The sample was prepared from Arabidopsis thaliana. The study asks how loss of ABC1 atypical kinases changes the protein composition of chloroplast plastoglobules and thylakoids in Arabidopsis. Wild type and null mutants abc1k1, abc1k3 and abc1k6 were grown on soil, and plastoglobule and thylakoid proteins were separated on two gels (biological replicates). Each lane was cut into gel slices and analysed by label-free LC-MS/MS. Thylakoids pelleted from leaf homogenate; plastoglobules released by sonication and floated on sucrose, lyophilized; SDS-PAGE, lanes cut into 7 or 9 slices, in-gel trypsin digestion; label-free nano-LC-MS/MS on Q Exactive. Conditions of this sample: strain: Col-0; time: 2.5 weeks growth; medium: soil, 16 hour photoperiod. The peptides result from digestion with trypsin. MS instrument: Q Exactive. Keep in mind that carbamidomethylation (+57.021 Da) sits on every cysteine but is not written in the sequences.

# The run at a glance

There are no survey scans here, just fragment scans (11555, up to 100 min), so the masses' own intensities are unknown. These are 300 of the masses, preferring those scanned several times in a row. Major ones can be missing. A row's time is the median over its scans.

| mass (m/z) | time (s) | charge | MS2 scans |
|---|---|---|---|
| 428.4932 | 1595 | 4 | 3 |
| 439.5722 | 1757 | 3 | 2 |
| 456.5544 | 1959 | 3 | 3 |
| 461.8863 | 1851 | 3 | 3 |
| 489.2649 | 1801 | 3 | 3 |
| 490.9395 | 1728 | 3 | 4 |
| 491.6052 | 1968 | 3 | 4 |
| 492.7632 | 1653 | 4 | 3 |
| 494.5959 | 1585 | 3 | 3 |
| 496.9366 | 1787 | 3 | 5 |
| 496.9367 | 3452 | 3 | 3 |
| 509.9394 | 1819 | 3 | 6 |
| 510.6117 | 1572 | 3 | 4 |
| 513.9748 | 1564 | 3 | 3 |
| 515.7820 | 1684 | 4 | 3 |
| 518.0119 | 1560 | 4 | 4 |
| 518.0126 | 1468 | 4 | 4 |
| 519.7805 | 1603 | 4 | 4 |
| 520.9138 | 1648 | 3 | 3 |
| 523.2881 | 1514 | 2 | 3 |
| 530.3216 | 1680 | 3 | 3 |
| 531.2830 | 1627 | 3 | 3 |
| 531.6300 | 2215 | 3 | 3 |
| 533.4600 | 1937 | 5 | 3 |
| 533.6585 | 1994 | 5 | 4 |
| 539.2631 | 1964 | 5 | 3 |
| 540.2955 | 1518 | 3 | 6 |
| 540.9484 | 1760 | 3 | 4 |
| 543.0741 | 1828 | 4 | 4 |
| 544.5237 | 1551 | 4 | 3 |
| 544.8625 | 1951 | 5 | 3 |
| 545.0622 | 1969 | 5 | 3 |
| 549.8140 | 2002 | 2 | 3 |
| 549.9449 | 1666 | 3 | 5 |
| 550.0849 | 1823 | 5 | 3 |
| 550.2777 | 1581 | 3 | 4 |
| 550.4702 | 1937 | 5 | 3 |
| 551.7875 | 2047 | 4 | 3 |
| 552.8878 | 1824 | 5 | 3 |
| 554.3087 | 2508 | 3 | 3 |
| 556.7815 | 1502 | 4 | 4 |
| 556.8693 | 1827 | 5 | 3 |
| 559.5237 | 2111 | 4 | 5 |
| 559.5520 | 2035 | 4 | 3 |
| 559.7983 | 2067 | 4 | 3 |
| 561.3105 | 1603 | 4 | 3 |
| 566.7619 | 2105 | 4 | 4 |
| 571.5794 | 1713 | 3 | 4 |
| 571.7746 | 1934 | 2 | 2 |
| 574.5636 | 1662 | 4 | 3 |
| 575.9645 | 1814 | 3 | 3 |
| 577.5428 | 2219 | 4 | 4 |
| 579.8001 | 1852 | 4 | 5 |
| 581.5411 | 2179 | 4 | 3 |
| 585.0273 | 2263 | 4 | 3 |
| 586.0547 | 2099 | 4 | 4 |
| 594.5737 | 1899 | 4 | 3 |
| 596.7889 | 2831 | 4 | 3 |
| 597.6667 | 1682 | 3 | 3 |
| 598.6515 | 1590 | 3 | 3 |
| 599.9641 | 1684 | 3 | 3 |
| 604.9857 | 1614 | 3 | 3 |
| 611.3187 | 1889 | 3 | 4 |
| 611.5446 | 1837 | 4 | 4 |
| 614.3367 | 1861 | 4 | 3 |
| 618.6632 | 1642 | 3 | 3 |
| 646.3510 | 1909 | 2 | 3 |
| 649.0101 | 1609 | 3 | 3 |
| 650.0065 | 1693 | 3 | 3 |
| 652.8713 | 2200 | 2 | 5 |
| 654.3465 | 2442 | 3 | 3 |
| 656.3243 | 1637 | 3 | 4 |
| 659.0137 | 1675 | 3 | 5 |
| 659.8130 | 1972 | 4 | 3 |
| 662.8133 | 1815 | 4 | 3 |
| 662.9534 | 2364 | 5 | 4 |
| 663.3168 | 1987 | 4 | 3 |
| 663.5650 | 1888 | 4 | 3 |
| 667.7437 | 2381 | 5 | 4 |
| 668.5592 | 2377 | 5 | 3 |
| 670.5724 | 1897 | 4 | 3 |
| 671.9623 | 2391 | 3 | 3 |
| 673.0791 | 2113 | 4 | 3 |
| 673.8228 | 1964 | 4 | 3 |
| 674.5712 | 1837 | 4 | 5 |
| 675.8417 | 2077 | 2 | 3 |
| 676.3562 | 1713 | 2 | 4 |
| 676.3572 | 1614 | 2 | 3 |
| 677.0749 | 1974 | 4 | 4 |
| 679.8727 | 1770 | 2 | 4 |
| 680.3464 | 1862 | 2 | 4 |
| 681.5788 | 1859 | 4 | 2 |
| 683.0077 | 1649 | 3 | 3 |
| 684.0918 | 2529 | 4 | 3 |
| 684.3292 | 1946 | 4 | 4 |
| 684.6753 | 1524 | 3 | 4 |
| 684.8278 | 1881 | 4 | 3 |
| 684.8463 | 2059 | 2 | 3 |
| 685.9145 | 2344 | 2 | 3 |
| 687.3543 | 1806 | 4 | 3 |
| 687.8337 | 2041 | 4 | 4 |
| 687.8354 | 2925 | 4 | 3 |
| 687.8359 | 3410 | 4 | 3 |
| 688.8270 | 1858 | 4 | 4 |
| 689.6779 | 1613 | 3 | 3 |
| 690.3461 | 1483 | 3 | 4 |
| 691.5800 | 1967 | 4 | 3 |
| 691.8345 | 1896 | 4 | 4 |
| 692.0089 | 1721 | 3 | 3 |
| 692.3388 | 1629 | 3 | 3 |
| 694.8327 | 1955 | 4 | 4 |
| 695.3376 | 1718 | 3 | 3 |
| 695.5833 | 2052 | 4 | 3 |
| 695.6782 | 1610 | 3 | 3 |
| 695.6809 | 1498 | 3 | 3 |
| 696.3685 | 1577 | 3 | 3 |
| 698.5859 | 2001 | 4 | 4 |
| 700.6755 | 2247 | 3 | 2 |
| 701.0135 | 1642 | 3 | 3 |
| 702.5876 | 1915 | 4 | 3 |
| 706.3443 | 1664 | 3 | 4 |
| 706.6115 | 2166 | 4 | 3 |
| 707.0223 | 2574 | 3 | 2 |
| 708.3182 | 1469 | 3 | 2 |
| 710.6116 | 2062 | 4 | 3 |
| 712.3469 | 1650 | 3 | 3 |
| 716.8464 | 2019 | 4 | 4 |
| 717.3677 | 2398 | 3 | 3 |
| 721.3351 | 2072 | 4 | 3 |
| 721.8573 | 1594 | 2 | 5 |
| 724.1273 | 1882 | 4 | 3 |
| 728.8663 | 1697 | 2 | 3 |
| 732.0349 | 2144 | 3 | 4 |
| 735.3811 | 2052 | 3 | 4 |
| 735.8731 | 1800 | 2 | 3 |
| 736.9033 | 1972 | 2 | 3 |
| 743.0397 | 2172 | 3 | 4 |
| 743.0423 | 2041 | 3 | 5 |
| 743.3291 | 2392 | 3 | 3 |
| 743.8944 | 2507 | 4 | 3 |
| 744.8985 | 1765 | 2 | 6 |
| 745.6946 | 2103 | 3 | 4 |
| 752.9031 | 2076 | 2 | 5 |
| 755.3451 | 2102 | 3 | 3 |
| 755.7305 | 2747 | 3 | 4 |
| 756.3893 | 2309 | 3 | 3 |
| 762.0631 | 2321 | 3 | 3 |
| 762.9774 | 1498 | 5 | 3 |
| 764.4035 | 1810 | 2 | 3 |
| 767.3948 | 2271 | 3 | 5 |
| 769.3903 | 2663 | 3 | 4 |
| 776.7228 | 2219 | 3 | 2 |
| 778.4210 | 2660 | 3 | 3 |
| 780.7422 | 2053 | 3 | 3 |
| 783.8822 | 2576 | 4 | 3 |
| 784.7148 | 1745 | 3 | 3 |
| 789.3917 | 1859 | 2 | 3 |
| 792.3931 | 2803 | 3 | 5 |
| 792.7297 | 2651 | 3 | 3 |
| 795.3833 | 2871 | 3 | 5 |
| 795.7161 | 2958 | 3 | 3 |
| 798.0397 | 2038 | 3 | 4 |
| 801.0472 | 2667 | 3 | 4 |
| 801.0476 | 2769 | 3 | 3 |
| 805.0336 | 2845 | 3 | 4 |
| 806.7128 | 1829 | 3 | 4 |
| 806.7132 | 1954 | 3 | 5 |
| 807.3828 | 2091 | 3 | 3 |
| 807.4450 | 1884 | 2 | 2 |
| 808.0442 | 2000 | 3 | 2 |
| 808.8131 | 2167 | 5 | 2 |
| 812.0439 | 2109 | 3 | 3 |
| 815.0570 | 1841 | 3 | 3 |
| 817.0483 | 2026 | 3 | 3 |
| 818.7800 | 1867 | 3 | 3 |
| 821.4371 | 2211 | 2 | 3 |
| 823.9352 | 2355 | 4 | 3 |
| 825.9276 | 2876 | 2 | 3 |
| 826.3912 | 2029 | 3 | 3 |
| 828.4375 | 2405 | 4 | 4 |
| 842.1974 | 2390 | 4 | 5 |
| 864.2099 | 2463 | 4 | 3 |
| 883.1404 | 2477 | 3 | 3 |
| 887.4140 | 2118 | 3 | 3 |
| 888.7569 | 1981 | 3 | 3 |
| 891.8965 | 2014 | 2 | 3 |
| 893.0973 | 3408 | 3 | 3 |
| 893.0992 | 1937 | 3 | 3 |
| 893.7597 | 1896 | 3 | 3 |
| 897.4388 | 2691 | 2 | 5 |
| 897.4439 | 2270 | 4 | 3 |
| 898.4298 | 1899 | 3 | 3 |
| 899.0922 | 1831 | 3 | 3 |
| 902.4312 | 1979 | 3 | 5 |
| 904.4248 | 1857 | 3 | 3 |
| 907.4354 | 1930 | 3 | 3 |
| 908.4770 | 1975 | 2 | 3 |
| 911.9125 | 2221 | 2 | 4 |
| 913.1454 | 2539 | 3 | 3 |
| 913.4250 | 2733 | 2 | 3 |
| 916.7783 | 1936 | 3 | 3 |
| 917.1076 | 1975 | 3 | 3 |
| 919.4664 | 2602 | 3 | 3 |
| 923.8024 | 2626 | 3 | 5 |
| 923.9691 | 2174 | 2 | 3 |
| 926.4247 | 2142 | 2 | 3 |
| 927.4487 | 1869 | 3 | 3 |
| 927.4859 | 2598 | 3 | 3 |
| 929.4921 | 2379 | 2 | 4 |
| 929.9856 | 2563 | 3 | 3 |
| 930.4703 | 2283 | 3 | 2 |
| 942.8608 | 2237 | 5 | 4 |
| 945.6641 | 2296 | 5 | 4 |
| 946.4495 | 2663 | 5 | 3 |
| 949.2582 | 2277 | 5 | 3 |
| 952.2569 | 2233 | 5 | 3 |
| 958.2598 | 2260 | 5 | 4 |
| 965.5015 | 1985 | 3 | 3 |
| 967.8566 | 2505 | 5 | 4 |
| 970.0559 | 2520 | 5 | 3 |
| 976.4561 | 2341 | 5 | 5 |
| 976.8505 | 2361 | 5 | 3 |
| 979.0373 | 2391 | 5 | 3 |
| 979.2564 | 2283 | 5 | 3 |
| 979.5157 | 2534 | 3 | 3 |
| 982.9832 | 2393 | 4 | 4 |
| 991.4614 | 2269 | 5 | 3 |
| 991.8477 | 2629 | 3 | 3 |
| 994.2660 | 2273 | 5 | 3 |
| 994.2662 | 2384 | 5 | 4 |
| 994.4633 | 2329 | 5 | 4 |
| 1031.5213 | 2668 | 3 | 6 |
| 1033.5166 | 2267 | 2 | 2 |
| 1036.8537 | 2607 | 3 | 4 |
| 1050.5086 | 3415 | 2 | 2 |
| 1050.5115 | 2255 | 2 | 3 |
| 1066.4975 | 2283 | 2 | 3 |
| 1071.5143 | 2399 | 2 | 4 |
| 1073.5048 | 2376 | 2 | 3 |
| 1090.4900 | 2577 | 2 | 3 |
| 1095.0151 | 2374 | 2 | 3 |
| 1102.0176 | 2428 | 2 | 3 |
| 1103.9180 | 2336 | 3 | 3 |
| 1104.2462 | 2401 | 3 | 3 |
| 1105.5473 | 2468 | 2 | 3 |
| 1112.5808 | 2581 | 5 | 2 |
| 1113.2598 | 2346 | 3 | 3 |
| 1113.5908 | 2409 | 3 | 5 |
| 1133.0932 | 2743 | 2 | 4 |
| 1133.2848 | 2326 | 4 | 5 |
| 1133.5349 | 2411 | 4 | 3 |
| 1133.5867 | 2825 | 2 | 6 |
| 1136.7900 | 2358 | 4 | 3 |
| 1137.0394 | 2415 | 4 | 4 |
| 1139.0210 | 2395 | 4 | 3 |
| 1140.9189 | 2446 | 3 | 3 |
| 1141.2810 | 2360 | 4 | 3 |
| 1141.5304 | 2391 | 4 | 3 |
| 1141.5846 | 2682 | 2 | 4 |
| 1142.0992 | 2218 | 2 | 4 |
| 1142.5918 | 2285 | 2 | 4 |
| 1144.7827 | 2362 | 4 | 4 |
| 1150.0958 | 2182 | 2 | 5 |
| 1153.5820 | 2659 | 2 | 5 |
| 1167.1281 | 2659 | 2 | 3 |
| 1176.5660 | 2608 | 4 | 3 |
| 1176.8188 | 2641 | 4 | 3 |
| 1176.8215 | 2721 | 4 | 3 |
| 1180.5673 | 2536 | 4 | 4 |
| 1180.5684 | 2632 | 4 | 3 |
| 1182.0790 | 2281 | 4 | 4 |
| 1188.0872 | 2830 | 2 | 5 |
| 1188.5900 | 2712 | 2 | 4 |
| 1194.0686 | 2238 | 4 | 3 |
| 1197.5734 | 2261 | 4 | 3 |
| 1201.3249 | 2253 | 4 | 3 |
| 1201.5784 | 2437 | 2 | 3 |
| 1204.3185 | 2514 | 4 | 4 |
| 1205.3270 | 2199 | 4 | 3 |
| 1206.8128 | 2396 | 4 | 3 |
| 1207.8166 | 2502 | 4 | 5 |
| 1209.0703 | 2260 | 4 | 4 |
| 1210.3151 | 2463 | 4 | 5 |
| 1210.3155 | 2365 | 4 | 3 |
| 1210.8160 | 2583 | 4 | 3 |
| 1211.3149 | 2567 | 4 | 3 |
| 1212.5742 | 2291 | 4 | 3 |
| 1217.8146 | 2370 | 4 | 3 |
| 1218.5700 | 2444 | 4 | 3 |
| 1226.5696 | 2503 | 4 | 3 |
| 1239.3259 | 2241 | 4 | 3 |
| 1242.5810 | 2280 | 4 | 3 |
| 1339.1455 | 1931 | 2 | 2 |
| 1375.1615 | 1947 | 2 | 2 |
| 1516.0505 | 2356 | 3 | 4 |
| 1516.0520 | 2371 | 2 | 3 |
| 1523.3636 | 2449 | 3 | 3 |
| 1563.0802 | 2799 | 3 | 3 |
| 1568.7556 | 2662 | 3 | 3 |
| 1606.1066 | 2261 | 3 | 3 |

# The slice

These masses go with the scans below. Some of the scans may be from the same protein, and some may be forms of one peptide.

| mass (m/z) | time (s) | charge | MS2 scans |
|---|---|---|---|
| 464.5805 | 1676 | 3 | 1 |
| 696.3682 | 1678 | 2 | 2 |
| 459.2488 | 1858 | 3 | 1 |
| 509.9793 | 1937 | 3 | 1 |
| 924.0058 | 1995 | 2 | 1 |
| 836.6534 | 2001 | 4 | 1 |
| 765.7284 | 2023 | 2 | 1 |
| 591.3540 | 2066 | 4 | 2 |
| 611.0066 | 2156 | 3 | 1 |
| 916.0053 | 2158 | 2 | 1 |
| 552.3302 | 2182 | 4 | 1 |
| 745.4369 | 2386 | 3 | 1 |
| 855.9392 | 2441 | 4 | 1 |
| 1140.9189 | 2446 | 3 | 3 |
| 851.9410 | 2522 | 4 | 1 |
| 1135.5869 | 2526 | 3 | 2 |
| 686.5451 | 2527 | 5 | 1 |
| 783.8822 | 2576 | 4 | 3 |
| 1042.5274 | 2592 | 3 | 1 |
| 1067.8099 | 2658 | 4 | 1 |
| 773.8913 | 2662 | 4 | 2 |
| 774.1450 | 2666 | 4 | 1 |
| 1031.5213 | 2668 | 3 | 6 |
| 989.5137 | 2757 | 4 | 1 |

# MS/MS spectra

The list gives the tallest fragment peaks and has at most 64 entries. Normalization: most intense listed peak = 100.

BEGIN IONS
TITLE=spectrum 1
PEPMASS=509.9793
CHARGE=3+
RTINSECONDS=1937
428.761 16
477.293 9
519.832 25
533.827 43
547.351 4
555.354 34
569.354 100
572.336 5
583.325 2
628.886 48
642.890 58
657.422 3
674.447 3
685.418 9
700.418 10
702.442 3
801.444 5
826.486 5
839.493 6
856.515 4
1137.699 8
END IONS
Assigned peaks: 826.486 y8+ | 702.442 b5+ | 856.515 b7+ +PG | 428.761 b7++ | 477.293 b8++ +P | 533.827 b9++ +L | 1137.699 b10+ +A | 569.354 b10++ | 642.890 b11++ +F | 572.336 b4-NH3+ | 685.418 b5-NH3+ | 839.493 b7-NH3+ | 674.447 a5+ | 583.325 int. PGPLAF
Candidate peptides:
1. RRLYIPGPLAFPK - 0.99

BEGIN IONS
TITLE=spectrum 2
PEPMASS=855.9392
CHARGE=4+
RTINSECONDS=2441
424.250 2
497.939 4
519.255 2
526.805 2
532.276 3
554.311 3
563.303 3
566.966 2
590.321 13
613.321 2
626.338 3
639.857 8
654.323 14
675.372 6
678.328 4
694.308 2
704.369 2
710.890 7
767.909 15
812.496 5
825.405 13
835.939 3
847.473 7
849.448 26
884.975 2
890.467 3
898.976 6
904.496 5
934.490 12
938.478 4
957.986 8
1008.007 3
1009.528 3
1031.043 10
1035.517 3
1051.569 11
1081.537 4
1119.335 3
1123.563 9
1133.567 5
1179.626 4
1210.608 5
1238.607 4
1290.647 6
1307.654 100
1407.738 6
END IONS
Assigned peaks: 563.303 y5+ | 678.328 y6+ +D | 825.405 y7+ +F | 938.478 y8+ +I | 1123.563 y10+ +GQ | 1210.608 y11+ +S | 1307.654 y12+ +P | 654.323 y12++ | 554.311 b6+ | 847.473 b9+ +PPV | 424.250 b9++ | 904.496 b10+ +G | 1051.569 b11+ +F | 1179.626 b12+ +Q | 590.321 b12++ | 639.857 b13++ +V | 675.372 b14++ +A | 710.890 b15++ +A | 767.909 b16++ +N | 849.448 b17++ +Y | 898.976 b18++ +V | 934.490 b19++ +A | 1008.007 b20++ +M[+15.9949] | 1290.647 y12-NH3+ | 890.467 b18-NH3++
Candidate peptides:
1. VGRGPSPPVGFQVAANYVAM[+15.9949]VPSGQIFDSSLEK - 0.99

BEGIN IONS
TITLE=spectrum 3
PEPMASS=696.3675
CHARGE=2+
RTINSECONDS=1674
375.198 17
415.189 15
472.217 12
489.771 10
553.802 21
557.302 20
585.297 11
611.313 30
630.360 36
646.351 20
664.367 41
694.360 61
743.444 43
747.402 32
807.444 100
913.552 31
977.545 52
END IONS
Assigned peaks: 694.360 y7+ | 807.444 y8+ +L | 977.545 y10+ +GI | 553.802 y11++ +E | 611.313 y12++ +D | 415.189 b4+ | 585.297 b6+ +GI | 630.360 y7-CH4SO+ | 743.444 y8-CH4SO+ | 913.552 y10-CH4SO+ | 664.367 parent-CH4SO++
Candidate peptides:
1. GLDEGILSM[+15.9949]KAGGK - 0.90

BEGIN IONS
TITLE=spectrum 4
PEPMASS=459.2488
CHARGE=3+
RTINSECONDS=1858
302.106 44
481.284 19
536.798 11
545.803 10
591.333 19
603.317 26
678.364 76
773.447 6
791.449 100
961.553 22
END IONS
Compared with scan 3, this peptide measures about 16.00 Da lighter. Shifted by that mass, divided by the ion's charge: that scan's y7+ to 678.364, y8+ to 791.449, y10+ to 961.553, y11++ to 545.803, y12++ to 603.317.
Assigned peaks: 591.333 y6+ | 678.364 y7+ +S | 791.449 y8+ +L | 961.553 y10+ +GI | 481.284 y10++ | 545.803 y11++ +E | 603.317 y12++ +D | 536.798 y11-H2O++
Candidate peptides:
1. GLDEGILSMKAGGK - 0.90

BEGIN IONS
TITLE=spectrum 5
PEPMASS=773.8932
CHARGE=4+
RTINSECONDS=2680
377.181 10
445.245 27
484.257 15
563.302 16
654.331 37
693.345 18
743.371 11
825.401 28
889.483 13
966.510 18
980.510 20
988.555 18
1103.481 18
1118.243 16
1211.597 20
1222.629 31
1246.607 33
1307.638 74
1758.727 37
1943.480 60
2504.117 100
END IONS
Against scan 2, this peptide measures about 328.18 Da lighter. Shared peaks include scan 2's y5+, y7+, y12+ and y12++.
Assigned peaks: 563.302 y5+ | 825.401 y7+ +FD | 1307.638 y12+ | 654.331 y12++ | 966.510 b10+ | 1222.629 b13+ +AAN | 377.181 int. NYV
Candidate peptides:
1. GPSPPVGFQVAANYVAMVPSGQIFDSSLEK - 0.60
2. something else - 0.40

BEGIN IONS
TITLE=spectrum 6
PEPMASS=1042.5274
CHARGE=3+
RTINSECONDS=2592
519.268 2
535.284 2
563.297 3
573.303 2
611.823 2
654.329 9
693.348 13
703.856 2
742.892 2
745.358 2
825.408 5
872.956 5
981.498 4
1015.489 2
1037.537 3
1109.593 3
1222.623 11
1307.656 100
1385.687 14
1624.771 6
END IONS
Assigned peaks: 563.297 y5+ | 825.408 y7+ +FD | 1307.656 y12+ | 654.329 y12++ | 703.856 y13++ +V | 1624.771 y15+ +AM[+15.9949] | 535.284 b6+
Candidate peptides:
1. GPSPPVGYQVAANYVAM[+15.9949]VPSGQIFDSSLEK as its M+1 isotope - 0.55
2. something else - 0.45

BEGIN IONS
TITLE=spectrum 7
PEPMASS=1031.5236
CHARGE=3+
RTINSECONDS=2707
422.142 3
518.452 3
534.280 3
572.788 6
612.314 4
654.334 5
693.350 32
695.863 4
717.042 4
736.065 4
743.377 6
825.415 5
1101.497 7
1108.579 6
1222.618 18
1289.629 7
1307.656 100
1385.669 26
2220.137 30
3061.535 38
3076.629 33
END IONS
Against scan 2, the neutral mass is about 328.18 Da lighter. Shared peaks include scan 2's y7+, y12+ and y12++.
Assigned peaks: 825.415 y7+ | 1307.656 y12+ | 654.334 y12++ | 1108.579 b12+ | 1222.618 b13+ +N | 1385.669 b14+ +Y | 1289.629 y12-H2O+
Candidate peptides:
1. GPSPPVGFQVAANYVAMVPSGQIFDSSLEK - 0.60
2. something else - 0.40

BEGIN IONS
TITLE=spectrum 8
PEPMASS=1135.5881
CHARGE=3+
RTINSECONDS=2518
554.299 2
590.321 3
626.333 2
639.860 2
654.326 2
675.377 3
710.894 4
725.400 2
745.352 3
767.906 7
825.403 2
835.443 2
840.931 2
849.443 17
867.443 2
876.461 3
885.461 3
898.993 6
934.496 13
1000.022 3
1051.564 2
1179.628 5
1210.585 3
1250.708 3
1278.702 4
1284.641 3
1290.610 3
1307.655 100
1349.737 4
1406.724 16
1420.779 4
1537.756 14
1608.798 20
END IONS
Against scan 2, this peptide measures about 15.99 Da lighter. The peaks in common include that scan's b16++, b17++, b18++, b19++, y7+, y11+, y12+ and y12++. Shifted by that mass, divided by the ion's charge: scan 2's b20++ to 1000.022.
Assigned peaks: 825.403 y7+ | 1210.585 y11+ | 1307.655 y12+ +P | 654.326 y12++ | 1406.724 y13+ +V | 1537.756 y14+ +M | 1608.798 y15+ +A | 554.299 b6+ | 1051.564 b11+ | 1179.628 b12+ +Q | 590.321 b12++ | 1278.702 b13+ +V | 639.860 b13++ | 1349.737 b14+ +A | 675.377 b14++ | 1420.779 b15+ +A | 710.894 b15++ | 767.906 b16++ +N | 849.443 b17++ +Y | 898.993 b18++ +V | 934.496 b19++ +A | 1000.022 b20++ +M | 1290.610 y12-NH3+ | 840.931 b17-NH3++ | 1250.708 a13+ | 626.333 int. PPVGFQ
Candidate peptides:
1. VGRGPSPPVGFQVAANYVAMVPSGQIFDSSLEK - 0.90

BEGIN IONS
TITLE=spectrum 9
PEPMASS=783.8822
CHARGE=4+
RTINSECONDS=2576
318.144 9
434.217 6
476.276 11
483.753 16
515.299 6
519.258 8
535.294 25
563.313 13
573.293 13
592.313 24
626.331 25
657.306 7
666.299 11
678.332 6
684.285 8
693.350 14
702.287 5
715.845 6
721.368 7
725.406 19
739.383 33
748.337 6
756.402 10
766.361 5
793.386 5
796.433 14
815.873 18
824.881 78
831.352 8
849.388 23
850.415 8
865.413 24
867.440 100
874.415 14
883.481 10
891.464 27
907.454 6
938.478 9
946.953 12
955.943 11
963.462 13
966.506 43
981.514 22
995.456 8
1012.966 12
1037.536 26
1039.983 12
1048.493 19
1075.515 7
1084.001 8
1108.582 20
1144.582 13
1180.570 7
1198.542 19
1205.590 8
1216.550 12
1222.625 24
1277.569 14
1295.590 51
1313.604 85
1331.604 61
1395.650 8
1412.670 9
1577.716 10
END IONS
Assigned peaks: 476.276 y4+ | 563.313 y5+ +S | 702.287 y6+ +D[+23.9581] | 1331.604 y12+ | 666.299 y12++ | 715.845 y13++ +V | 1577.716 y14+ +M[+15.9949] | 824.881 y15++ +A | 874.415 y16++ +V | 955.943 y17++ +Y | 1012.966 y18++ +N | 1048.493 y19++ +A | 1084.001 y20++ +A | 535.294 b6+ | 592.313 b7+ +G | 739.383 b8+ +F | 867.440 b9+ +Q | 966.506 b10+ +V | 1037.536 b11+ +A | 1108.582 b12+ +A | 1222.625 b13+ +N | 684.285 y6-H2O+ | 831.352 y7-H2O+ | 1216.550 y11-H2O+ | 1313.604 y12-H2O+ | 657.306 y12-H2O++ | 1412.670 y13-H2O+ | 815.873 y15-H2O++ | 865.413 y16-H2O++ | 946.953 y17-H2O++ | 1039.983 y19-NH3++ | 721.368 b8-H2O+ | 850.415 b9-NH3+ | 1205.590 b13-NH3+ | 626.331 int. PPVGFQ
Candidate peptides:
1. GPSPPVGFQVAANYVAM[+15.9949]VPSGQIFDSSLEK, carrying an aluminium ion in place of three protons (+23.958 Da) at an undetermined site - 0.90

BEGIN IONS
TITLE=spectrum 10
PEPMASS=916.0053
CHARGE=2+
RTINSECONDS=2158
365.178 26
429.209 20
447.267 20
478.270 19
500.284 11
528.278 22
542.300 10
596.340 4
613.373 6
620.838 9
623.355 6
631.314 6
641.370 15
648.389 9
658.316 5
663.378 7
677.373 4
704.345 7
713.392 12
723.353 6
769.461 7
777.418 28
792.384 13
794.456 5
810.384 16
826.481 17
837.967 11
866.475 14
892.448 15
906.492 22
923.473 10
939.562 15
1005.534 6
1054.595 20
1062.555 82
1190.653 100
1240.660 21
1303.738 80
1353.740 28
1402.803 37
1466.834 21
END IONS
Assigned peaks: 478.270 y4+ | 648.389 y6+ +GI | 777.418 y7+ +E | 892.448 y8+ +D | 1005.534 y9+ +L | 1062.555 y10+ +G | 1190.653 y11+ +K | 1303.738 y12+ +I | 1402.803 y13+ +V | 794.456 y15++ +GQ | 837.967 y16++ +S | 866.475 y17++ +G | 429.209 b5+ | 528.278 b6+ +V | 641.370 b7+ +I | 769.461 b8+ +K | 826.481 b9+ +G | 939.562 b10+ +L | 1054.595 b11+ +D | 1240.660 b13+ +EG | 620.838 b13++ | 1353.740 b14+ +I | 677.373 b14++ | 1466.834 b15+ +L | 623.355 b7-H2O+ | 500.284 a6+ | 613.373 a7+
Candidate peptides:
1. VGSGQVIKGLDEGILSMK - 0.99

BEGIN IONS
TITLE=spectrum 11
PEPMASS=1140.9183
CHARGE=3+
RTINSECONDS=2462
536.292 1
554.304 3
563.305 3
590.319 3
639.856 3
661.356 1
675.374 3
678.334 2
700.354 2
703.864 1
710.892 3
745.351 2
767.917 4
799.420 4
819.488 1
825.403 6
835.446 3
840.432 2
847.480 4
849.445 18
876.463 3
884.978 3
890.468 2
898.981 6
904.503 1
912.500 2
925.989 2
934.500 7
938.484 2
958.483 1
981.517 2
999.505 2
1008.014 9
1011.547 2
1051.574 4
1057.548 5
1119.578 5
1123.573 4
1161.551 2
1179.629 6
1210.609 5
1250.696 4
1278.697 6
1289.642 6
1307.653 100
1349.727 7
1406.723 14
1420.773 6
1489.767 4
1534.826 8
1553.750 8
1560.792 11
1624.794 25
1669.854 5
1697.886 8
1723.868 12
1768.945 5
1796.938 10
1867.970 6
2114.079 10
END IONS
The same neutral mass as scan 2, in a different charge state and at about the same time. The peaks in common include scan 2's b20++, y5+, y6+, y7+, y8+, y10+, y11+ and y12+.
Assigned peaks: 563.305 y5+ | 678.334 y6+ +D | 825.403 y7+ +F | 938.484 y8+ +I | 1123.573 y10+ +GQ | 1210.609 y11+ +S | 1307.653 y12+ +P | 1406.723 y13+ +V | 703.864 y13++ | 1553.750 y14+ +M[+15.9949] | 1624.794 y15+ +A | 1723.868 y16+ +V | 554.304 b6+ | 847.480 b9+ +PPV | 904.503 b10+ +G | 1051.574 b11+ +F | 1179.629 b12+ +Q | 590.319 b12++ | 1278.697 b13+ +V | 639.856 b13++ | 1349.727 b14+ +A | 675.374 b14++ | 1420.773 b15+ +A | 710.892 b15++ | 1534.826 b16+ +N | 767.917 b16++ | 1697.886 b17+ +Y | 849.445 b17++ | 1796.938 b18+ +V | 898.981 b18++ | 1867.970 b19+ +A | 934.500 b19++ | 1008.014 b20++ +M[+15.9949] | 2114.079 b21+ +V | 1057.548 b21++ | 1289.642 y12-H2O+ | 1489.767 y14-CH4SO+ | 1560.792 y15-CH4SO+ | 536.292 b6-H2O+ | 840.432 b17-H2O++ | 890.468 b18-NH3++ | 925.989 b19-NH3++ | 999.505 b20-NH3++ | 819.488 a9+ | 1768.945 a18+ | 1119.578 parent-CH4SO+++
Candidate peptides:
1. VGRGPSPPVGFQVAANYVAM[+15.9949]VPSGQIFDSSLEK - 0.99

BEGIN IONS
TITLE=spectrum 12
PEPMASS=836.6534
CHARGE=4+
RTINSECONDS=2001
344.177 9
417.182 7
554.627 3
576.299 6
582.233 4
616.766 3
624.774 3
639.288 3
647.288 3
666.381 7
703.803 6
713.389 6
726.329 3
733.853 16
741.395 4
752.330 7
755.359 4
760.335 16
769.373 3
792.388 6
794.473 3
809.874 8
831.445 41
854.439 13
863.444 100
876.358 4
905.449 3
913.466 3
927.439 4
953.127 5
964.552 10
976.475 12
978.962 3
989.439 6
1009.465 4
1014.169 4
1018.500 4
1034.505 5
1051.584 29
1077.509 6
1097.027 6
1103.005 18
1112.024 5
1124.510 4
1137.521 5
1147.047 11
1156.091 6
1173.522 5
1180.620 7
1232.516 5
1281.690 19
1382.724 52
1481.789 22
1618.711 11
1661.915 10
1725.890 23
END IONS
Assigned peaks: 666.381 y5+ | 964.552 y8+ +GLQ | 1051.584 y9+ +S | 1180.620 y10+ +E | 1281.690 y11+ +T | 1382.724 y12+ +T | 1481.789 y13+ +V | 741.395 y13++ | 1725.890 y15+ +PM[+15.9949] | 863.444 y15++ | 1034.505 y18++ +ENV | 976.475 y25+++ | 1077.509 y27+++ +CE[+14.0157] | 417.182 b3+ +LCE[+14.0157] | 582.233 b9++ | 760.335 b12++ +LEN | 1618.711 b13+ +V | 831.445 y15-CH4SO++ | 854.439 y15-H2O++
Candidate peptides:
1. LCE[+14.0157]AECEKELENVPM[+15.9949]VTTESGLQYKDIK - 0.20
2. LCE[+14.0157]AECEKELENVP[+15.9949]MVTTESGLQYKDIK - 0.15
3. something else - 0.65
Too few site-determining ions to place the modification firmly.

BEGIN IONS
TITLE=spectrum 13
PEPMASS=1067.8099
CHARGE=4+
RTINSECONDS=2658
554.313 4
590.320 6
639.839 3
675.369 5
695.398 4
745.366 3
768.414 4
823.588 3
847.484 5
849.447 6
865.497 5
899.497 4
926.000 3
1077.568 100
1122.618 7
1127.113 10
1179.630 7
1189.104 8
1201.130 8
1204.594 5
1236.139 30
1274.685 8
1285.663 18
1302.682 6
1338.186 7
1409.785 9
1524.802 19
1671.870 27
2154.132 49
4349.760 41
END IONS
Assigned peaks: 695.398 y5+ | 865.497 y7+ +GL | 1122.618 y9+ +EK | 1409.785 y12+ +SSL | 1524.802 y13+ +D | 1671.870 y14+ +F | 2154.132 y19+ | 1077.568 y19++ | 1127.113 y20++ +V | 1236.139 y22++ +AM[+15.9949] | 1285.663 y23++ +V | 554.313 b6+ | 847.484 b9+ +PPV | 1179.630 b12+ +GFQ | 590.320 b12++ | 639.839 b13++ +V | 675.369 b14++ +A | 849.447 b17++ +ANY
Candidate peptides:
1. VGRGPSPPVGFQVAANYVAM[+15.9949]VPSGQIFDSSLEKGLPYLFR as its M+1 isotope - 0.85
2. something else - 0.15

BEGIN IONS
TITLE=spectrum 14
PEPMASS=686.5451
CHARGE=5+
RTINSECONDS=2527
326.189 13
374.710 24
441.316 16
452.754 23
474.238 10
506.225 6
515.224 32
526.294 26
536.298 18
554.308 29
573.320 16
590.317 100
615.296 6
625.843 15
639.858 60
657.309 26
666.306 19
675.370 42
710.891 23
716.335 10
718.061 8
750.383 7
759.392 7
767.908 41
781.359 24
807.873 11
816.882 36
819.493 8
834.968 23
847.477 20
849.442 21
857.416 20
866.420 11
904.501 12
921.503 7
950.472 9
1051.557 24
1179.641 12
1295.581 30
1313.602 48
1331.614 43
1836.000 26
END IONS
Assigned peaks: 1331.614 y12+ | 666.306 y12++ | 781.359 y14++ +MV | 816.882 y15++ +A | 866.420 y16++ +V | 554.308 b6+ | 326.189 b7++ +P | 374.710 b8++ +P | 847.477 b9+ +V | 904.501 b10+ +G | 452.754 b10++ | 1051.557 b11+ +F | 526.294 b11++ | 1179.641 b12+ +Q | 590.317 b12++ | 639.858 b13++ +V | 675.370 b14++ +A | 710.891 b15++ +A | 767.908 b16++ +N | 849.442 b17++ +Y | 1313.602 y12-H2O+ | 657.309 y12-H2O++ | 807.873 y15-H2O++ | 857.416 y16-H2O++ | 536.298 b6-H2O+ | 759.392 b16-NH3++
Candidate peptides:
1. VGRGPSPPVGFQVAANYVAMVPSGQIFDSSLEK + an aluminium ion in place of three protons (+23.958 Da) (site open) - 0.40
2. something else - 0.60

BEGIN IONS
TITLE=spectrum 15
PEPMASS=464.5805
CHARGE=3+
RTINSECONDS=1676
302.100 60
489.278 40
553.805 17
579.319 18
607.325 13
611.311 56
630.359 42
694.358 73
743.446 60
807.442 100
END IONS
The same neutral mass as scan 3, in a different charge state and at about the same time. The peaks in common include scan 3's y7+, y8+, y11++ and y12++.
Assigned peaks: 607.325 y6+ | 694.358 y7+ +S | 807.442 y8+ +L | 489.278 y10++ +GI | 553.805 y11++ +E | 611.311 y12++ +D | 630.359 y7-CH4SO+ | 743.446 y8-CH4SO+ | 302.100 int. DEG
Candidate peptides:
1. GLDEGILSM[+15.9949]KAGGK - 0.90

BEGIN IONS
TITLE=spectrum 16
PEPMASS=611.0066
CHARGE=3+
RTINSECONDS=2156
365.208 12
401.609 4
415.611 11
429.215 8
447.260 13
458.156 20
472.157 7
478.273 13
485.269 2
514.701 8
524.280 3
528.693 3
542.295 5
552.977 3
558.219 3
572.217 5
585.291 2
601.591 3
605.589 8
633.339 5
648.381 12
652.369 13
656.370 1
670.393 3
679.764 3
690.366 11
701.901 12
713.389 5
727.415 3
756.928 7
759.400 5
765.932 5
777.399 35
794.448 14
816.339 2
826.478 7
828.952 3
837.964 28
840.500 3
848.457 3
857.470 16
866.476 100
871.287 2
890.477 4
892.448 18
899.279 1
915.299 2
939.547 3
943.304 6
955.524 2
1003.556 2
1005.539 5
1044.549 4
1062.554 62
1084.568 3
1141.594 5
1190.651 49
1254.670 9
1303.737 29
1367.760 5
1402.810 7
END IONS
Same neutral mass as scan 10, in a different charge state and at about the same time. The peaks in common include scan 10's y9+, y10+, y11+, y12+, y13+, y15++, y16++ and y17++.
Assigned peaks: 478.273 y4+ | 648.381 y6+ +GI | 892.448 y8+ +DE | 1005.539 y9+ +L | 1062.554 y10+ +G | 1190.651 y11+ +K | 1303.737 y12+ +I | 652.369 y12++ | 1402.810 y13+ +V | 701.901 y13++ | 765.932 y14++ +Q | 794.448 y15++ +G | 837.964 y16++ +S | 866.476 y17++ +G | 429.215 b5+ | 826.478 b9+ | 759.400 y7-H2O+ | 1044.549 y10-H2O+ | 756.928 y14-H2O++ | 828.952 y16-H2O++ | 857.470 y17-H2O++
Candidate peptides:
1. VGSGQVIKGLDEGILSMK - 0.99

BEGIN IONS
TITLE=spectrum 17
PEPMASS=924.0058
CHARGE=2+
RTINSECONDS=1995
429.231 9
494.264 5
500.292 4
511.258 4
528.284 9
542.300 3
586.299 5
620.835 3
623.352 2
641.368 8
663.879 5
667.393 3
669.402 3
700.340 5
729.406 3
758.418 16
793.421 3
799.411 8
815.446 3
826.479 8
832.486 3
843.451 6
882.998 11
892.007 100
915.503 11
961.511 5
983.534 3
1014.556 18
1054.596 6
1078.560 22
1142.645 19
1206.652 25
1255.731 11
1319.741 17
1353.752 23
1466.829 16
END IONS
Relative to scan 16, the neutral mass is about 16.00 Da heavier. Shared peaks include scan 16's b9+. Shifted by that mass: scan 16's y4+ to 494.264, y10+ to 1078.560, y11+ to 1206.652, y12+ to 1319.741.
Assigned peaks: 494.264 y4+ | 793.421 y7+ +EGI | 1078.560 y10+ +GLD | 1206.652 y11+ +K | 1319.741 y12+ +I | 528.284 b6+ | 641.368 b7+ +I | 826.479 b9+ +KG | 1054.596 b11+ +LD | 620.835 b13++ +EG | 1353.752 b14+ +I | 1466.829 b15+ +L | 1014.556 y10-CH4SO+ | 1255.731 y12-CH4SO+ | 511.258 b6-NH3+ | 623.352 b7-H2O+ | 500.292 a6+ | 892.007 parent-CH4SO++ | 915.503 parent-NH3++
Candidate peptides:
1. VGSGQVIKGLDEGILSM[+15.9949]K - 0.90

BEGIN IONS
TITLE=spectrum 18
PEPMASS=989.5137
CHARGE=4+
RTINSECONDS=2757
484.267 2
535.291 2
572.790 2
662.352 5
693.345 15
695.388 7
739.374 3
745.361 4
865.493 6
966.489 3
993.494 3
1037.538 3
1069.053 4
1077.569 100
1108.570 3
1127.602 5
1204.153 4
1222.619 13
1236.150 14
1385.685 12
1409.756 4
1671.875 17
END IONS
Relative to scan 9, this peptide measures about 822.53 Da heavier. The peaks in common include scan 9's b6+, b8+, b10+, b11+, b12+ and b13+. Shifted by that mass, divided by the ion's charge: that scan's y12++ to 1077.569 (y19++ here), y15++ to 1236.150 (y22++ here).
Assigned peaks: 695.388 y5+ | 865.493 y7+ +GL | 1409.756 y12+ | 1671.875 y14+ +FD | 1077.569 y19++ | 1236.150 y22++ +AM[+15.9949]V | 535.291 b6+ | 739.374 b8+ +GF | 966.489 b10+ +QV | 1037.538 b11+ +A | 1108.570 b12+ +A | 1222.619 b13+ +N | 1385.685 b14+ +Y | 1069.053 y19-NH3++
Candidate peptides:
1. GPSPPVGFQVAANYVAM[+15.9949]VPSGQIFDSSLEKGLPYLFR - 0.90

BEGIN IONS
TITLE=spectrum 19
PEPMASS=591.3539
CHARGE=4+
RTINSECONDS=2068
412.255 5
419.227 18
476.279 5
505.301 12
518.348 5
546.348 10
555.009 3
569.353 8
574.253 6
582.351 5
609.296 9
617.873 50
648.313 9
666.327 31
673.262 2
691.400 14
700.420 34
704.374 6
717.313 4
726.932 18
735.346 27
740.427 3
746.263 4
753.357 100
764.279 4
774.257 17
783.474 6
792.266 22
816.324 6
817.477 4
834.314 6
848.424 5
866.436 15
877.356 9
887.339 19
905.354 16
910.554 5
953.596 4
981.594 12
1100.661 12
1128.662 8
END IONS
Assigned peaks: 582.351 y5+ | 740.427 y7+ +SA | 505.301 y10++ +GLV | 569.353 y11++ +K | 617.873 y12++ +P | 412.255 y12+++ | 691.400 y13++ +F | 726.932 y14++ +A | 783.474 y15++ +L | 555.009 y16+++ +P | 546.348 b4+ | 700.420 b6+ +PG | 910.554 b8+ +PL | 981.594 b9+ +A | 1128.662 b10+ +F | 518.348 a4+ | 953.596 a9+
Candidate peptides:
1. RLYIPGPLAFPKGLVSAPGRPR - 0.90

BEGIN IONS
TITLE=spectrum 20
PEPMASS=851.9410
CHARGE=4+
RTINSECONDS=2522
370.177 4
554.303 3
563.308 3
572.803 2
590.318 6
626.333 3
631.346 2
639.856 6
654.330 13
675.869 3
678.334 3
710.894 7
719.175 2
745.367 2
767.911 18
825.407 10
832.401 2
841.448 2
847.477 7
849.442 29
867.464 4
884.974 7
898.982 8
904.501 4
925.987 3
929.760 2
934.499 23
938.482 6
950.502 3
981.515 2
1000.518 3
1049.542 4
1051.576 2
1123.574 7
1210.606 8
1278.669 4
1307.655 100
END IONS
The same neutral mass as scan 8, at another charge and at about the same time. Shared peaks include that scan's b16++, b17++, b18++, b19++, y7+, y11+, y12+ and y12++.
Assigned peaks: 563.308 y5+ | 678.334 y6+ +D | 825.407 y7+ +F | 938.482 y8+ +I | 1123.574 y10+ +GQ | 1210.606 y11+ +S | 1307.655 y12+ +P | 654.330 y12++ | 554.303 b6+ | 847.477 b9+ +PPV | 904.501 b10+ +G | 1051.576 b11+ +F | 590.318 b12++ +Q | 639.856 b13++ +V | 710.894 b15++ +AA | 767.911 b16++ +N | 849.442 b17++ +Y | 898.982 b18++ +V | 934.499 b19++ +A | 1049.542 b21++ +MV | 631.346 b13-NH3++ | 925.987 b19-NH3++ | 370.177 int. PSGQ | 626.333 int. PPVGFQ
Candidate peptides:
1. VGRGPSPPVGFQVAANYVAMVPSGQIFDSSLEK - 0.99

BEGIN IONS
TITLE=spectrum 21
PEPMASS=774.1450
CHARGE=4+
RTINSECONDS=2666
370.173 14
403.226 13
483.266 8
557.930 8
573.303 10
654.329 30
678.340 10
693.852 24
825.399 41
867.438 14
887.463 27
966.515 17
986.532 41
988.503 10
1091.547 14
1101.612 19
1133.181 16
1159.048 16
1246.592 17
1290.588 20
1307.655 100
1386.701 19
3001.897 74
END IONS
Assigned peaks: 678.340 y6+ | 825.399 y7+ +F | 1307.655 y12+ | 654.329 y12++ | 867.438 b9+ | 966.515 b10+ +V | 1091.547 b12-NH3+ | 370.173 int. PSGQ
Candidate peptides:
1. GPSPPVGFQVAANYVAMVPSGQIFDSSLEK as its M+1 isotope - 0.60
2. something else - 0.40

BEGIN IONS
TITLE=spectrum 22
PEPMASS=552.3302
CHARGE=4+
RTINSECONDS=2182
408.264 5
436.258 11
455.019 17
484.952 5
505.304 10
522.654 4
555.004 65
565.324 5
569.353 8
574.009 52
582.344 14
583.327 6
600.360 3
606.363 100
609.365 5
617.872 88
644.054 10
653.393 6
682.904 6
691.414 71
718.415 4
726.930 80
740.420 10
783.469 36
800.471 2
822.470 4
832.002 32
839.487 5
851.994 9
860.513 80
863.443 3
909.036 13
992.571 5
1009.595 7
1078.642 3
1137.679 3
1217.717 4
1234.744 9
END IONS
Against scan 19, the neutral mass is about 156.09 Da lighter. Shared peaks include scan 19's y7+, y10++, y11++, y12++, y13++, y14++, y15++ and y16+++.
Assigned peaks: 582.344 y5+ | 653.393 y6+ +A | 740.420 y7+ +S | 839.487 y8+ +V | 1009.595 y10+ +GL | 505.304 y10++ | 1137.679 y11+ +K | 569.353 y11++ | 1234.744 y12+ +P | 617.872 y12++ | 691.414 y13++ +F | 726.930 y14++ +A | 484.952 y14+++ | 783.469 y15++ +L | 522.654 y15+++ | 832.002 y16++ +P | 555.004 y16+++ | 860.513 y17++ +G | 574.009 y17+++ | 909.036 y18++ +P | 606.363 y18+++ | 455.019 y18++++ | 644.054 y19+++ +I | 565.324 y5-NH3+ | 822.470 y8-NH3+ | 992.571 y10-NH3+ | 1217.717 y12-NH3+ | 609.365 y12-NH3++ | 682.904 y13-NH3++ | 718.415 y14-NH3++ | 851.994 y17-NH3++ | 436.258 int. PGPLA | 583.327 int. PGPLAF
Candidate peptides:
1. LYIPGPLAFPKGLVSAPGRPR - 0.99

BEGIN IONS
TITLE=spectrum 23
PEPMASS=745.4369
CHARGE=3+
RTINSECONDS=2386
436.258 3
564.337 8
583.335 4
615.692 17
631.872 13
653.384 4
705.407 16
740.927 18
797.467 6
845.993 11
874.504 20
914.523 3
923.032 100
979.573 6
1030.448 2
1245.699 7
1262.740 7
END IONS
Assigned peaks: 653.384 y6+ | 1262.740 y12+ | 631.872 y12++ | 705.407 y13++ +F | 740.927 y14++ +A | 797.467 y15++ +L | 845.993 y16++ +P | 874.504 y17++ +G | 923.032 y18++ +P | 615.692 y18+++ | 979.573 y19++ +I | 1245.699 y12-NH3+ | 914.523 y18-NH3++ | 436.258 int. PGPLA
Candidate peptides:
1. LYIPGPLAFPK[+27.9949]GLVSAPGRPR - 0.45
2. LYIPGPLAFPKGLVS[+27.9949]APGRPR - 0.40
Too few site-determining ions to place the modification firmly.

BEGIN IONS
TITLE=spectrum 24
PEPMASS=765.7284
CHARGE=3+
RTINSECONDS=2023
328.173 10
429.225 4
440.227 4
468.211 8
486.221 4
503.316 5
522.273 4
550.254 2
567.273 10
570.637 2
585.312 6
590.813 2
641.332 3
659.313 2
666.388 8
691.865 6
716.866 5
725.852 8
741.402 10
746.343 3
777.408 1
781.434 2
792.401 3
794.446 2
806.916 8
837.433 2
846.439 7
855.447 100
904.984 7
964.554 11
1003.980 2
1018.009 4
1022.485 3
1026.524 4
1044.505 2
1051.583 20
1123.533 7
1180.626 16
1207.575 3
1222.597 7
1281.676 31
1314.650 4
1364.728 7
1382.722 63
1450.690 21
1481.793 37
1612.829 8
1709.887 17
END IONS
Assigned peaks: 503.316 y4+ | 666.388 y5+ +Y | 794.446 y6+ +Q | 964.554 y8+ +GL | 1051.583 y9+ +S | 1180.626 y10+ +E | 590.813 y10++ | 1281.676 y11+ +T | 1382.722 y12+ +T | 691.865 y12++ | 1481.793 y13+ +V | 741.402 y13++ | 1612.829 y14+ +M | 806.916 y14++ | 1709.887 y15+ +P | 855.447 y15++ | 904.984 y16++ +V | 1026.524 y18++ +EN | 486.221 b4+ | 846.439 y15-H2O++ | 1018.009 y18-NH3++ | 468.211 b4-H2O+ | 328.173 int. VPM | 659.313 int. PMVTTE
Candidate peptides:
1. ELENVPMVTTESGLQYKDIK as its M+1 isotope - 0.99

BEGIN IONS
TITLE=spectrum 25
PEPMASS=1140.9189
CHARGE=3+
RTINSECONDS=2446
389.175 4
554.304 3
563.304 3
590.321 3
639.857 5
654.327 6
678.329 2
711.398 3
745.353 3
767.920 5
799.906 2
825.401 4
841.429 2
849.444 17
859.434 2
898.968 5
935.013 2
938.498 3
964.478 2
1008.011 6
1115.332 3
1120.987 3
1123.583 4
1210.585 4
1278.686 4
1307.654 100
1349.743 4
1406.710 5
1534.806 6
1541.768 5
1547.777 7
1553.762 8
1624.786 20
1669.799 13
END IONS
The same precursor as scan 11 and at about the same time. Recurring here: that scan's y7+, y8+, y10+, y11+, y12+, y13+, y14+ and y15+.
Assigned peaks: 563.304 y5+ | 678.329 y6+ +D | 825.401 y7+ +F | 938.498 y8+ +I | 1123.583 y10+ +GQ | 1210.585 y11+ +S | 1307.654 y12+ +P | 654.327 y12++ | 1406.710 y13+ +V | 1553.762 y14+ +M[+15.9949] | 1624.786 y15+ +A | 554.304 b6+ | 590.321 b12++ | 1278.686 b13+ +V | 639.857 b13++ | 1349.743 b14+ +A | 1534.806 b16+ +AN | 767.920 b16++ | 849.444 b17++ +Y | 898.968 b18++ +V | 1008.011 b20++ +AM[+15.9949]
Candidate peptides:
1. VGRGPSPPVGFQVAANYVAM[+15.9949]VPSGQIFDSSLEK - 0.99

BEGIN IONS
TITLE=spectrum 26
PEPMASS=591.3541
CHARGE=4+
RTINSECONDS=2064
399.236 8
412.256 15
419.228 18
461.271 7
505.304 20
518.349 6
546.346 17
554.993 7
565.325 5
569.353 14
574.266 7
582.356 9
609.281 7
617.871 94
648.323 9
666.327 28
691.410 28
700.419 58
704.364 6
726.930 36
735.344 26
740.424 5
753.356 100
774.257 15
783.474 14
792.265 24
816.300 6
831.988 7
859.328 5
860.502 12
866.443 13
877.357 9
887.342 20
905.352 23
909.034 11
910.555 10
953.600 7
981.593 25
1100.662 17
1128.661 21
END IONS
Same precursor as scan 19 and at about the same time. Shared peaks include that scan's y7+, y10++, y11++, y12++, y12+++, y13++, y14++ and y15++.
Assigned peaks: 582.356 y5+ | 740.424 y7+ +SA | 505.304 y10++ +GLV | 569.353 y11++ +K | 617.871 y12++ +P | 412.256 y12+++ | 691.410 y13++ +F | 461.271 y13+++ | 726.930 y14++ +A | 783.474 y15++ +L | 831.988 y16++ +P | 554.993 y16+++ | 860.502 y17++ +G | 909.034 y18++ +P | 546.346 b4+ | 700.419 b6+ +PG | 399.236 b7++ +P | 910.555 b8+ +L | 981.593 b9+ +A | 1128.661 b10+ +F | 565.325 y5-NH3+ | 518.349 a4+ | 953.600 a9+ | 1100.662 a10+
Candidate peptides:
1. RLYIPGPLAFPKGLVSAPGRPR - 0.99

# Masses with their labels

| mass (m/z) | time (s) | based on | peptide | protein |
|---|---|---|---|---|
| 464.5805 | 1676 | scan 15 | GLDEGILSM[+15.9949]KAGGK | FKBP16-3 |
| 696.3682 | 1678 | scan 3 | GLDEGILSM[+15.9949]KAGGK | FKBP16-3 |
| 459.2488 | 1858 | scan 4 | GLDEGILSMKAGGK | FKBP16-3 |
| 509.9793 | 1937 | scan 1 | RRLYIPGPLAFPK | FKBP16-3 |
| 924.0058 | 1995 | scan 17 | VGSGQVIKGLDEGILSM[+15.9949]K | FKBP16-3 |
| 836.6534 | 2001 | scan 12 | LCE[+14.0157]AECEKELENVPM[+15.9949]VTTESGLQYKDIK (only a guess) | FKBP16-3, if the peptide is right |
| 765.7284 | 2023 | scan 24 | ELENVPMVTTESGLQYKDIK as its M+1 isotope | FKBP16-3 |
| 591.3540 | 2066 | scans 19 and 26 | RLYIPGPLAFPKGLVSAPGRPR | FKBP16-3 |
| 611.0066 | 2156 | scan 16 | VGSGQVIKGLDEGILSMK | FKBP16-3 |
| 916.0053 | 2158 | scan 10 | VGSGQVIKGLDEGILSMK | FKBP16-3 |
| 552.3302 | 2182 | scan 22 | LYIPGPLAFPKGLVSAPGRPR | FKBP16-3 |
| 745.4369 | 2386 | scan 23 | LYIPGPLAFPK[+27.9949]GLVSAPGRPR (site uncertain) | FKBP16-3 |
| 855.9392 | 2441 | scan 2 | VGRGPSPPVGFQVAANYVAM[+15.9949]VPSGQIFDSSLEK | FKBP16-3 |
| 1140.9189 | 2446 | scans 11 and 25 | VGRGPSPPVGFQVAANYVAM[+15.9949]VPSGQIFDSSLEK | FKBP16-3 |
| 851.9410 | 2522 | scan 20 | VGRGPSPPVGFQVAANYVAMVPSGQIFDSSLEK | FKBP16-3 |
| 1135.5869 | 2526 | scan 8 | VGRGPSPPVGFQVAANYVAMVPSGQIFDSSLEK | FKBP16-3 |
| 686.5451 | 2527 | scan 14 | VGRGPSPPVGFQVAANYVAMVPSGQIFDSSLEK plus an aluminium ion in place of three protons (+23.958 Da), site not determined (only a guess) | FKBP16-3, if the peptide is right |
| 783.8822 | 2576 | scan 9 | GPSPPVGFQVAANYVAM[+15.9949]VPSGQIFDSSLEK with an aluminium ion in place of three protons (+23.958 Da); the site is not settled | FKBP16-3 |
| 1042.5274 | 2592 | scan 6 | GPSPPVGYQVAANYVAM[+15.9949]VPSGQIFDSSLEK as its M+1 isotope (uncertain) | a variant or close relative of FKBP16-3, if the peptide is right |
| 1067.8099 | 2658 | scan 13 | VGRGPSPPVGFQVAANYVAM[+15.9949]VPSGQIFDSSLEKGLPYLFR as its M+1 isotope | FKBP16-3 |
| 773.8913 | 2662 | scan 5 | GPSPPVGFQVAANYVAMVPSGQIFDSSLEK (uncertain) | FKBP16-3, if the peptide is right |
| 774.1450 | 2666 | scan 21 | GPSPPVGFQVAANYVAMVPSGQIFDSSLEK as its M+1 isotope (uncertain) | FKBP16-3, if the peptide is right |
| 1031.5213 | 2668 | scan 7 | GPSPPVGFQVAANYVAMVPSGQIFDSSLEK (uncertain) | FKBP16-3, if the peptide is right |
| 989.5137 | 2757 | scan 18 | GPSPPVGFQVAANYVAM[+15.9949]VPSGQIFDSSLEKGLPYLFR | FKBP16-3 |

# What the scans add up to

- Scans 1, 2, 3, 4, 8, 9, 10, 11, 13, 15, 16, 17, 18, 19, 20, 22, 23, 24, 25 and 26: 10 peptides of Peptidyl-prolyl cis-trans isomerase FKBP16-3, chloroplastic (FKBP16-3, O22870). These scans cover residues 95-199 of its 223 residues. Scans 5, 6, 7, 12, 14 and 21 may belong here too.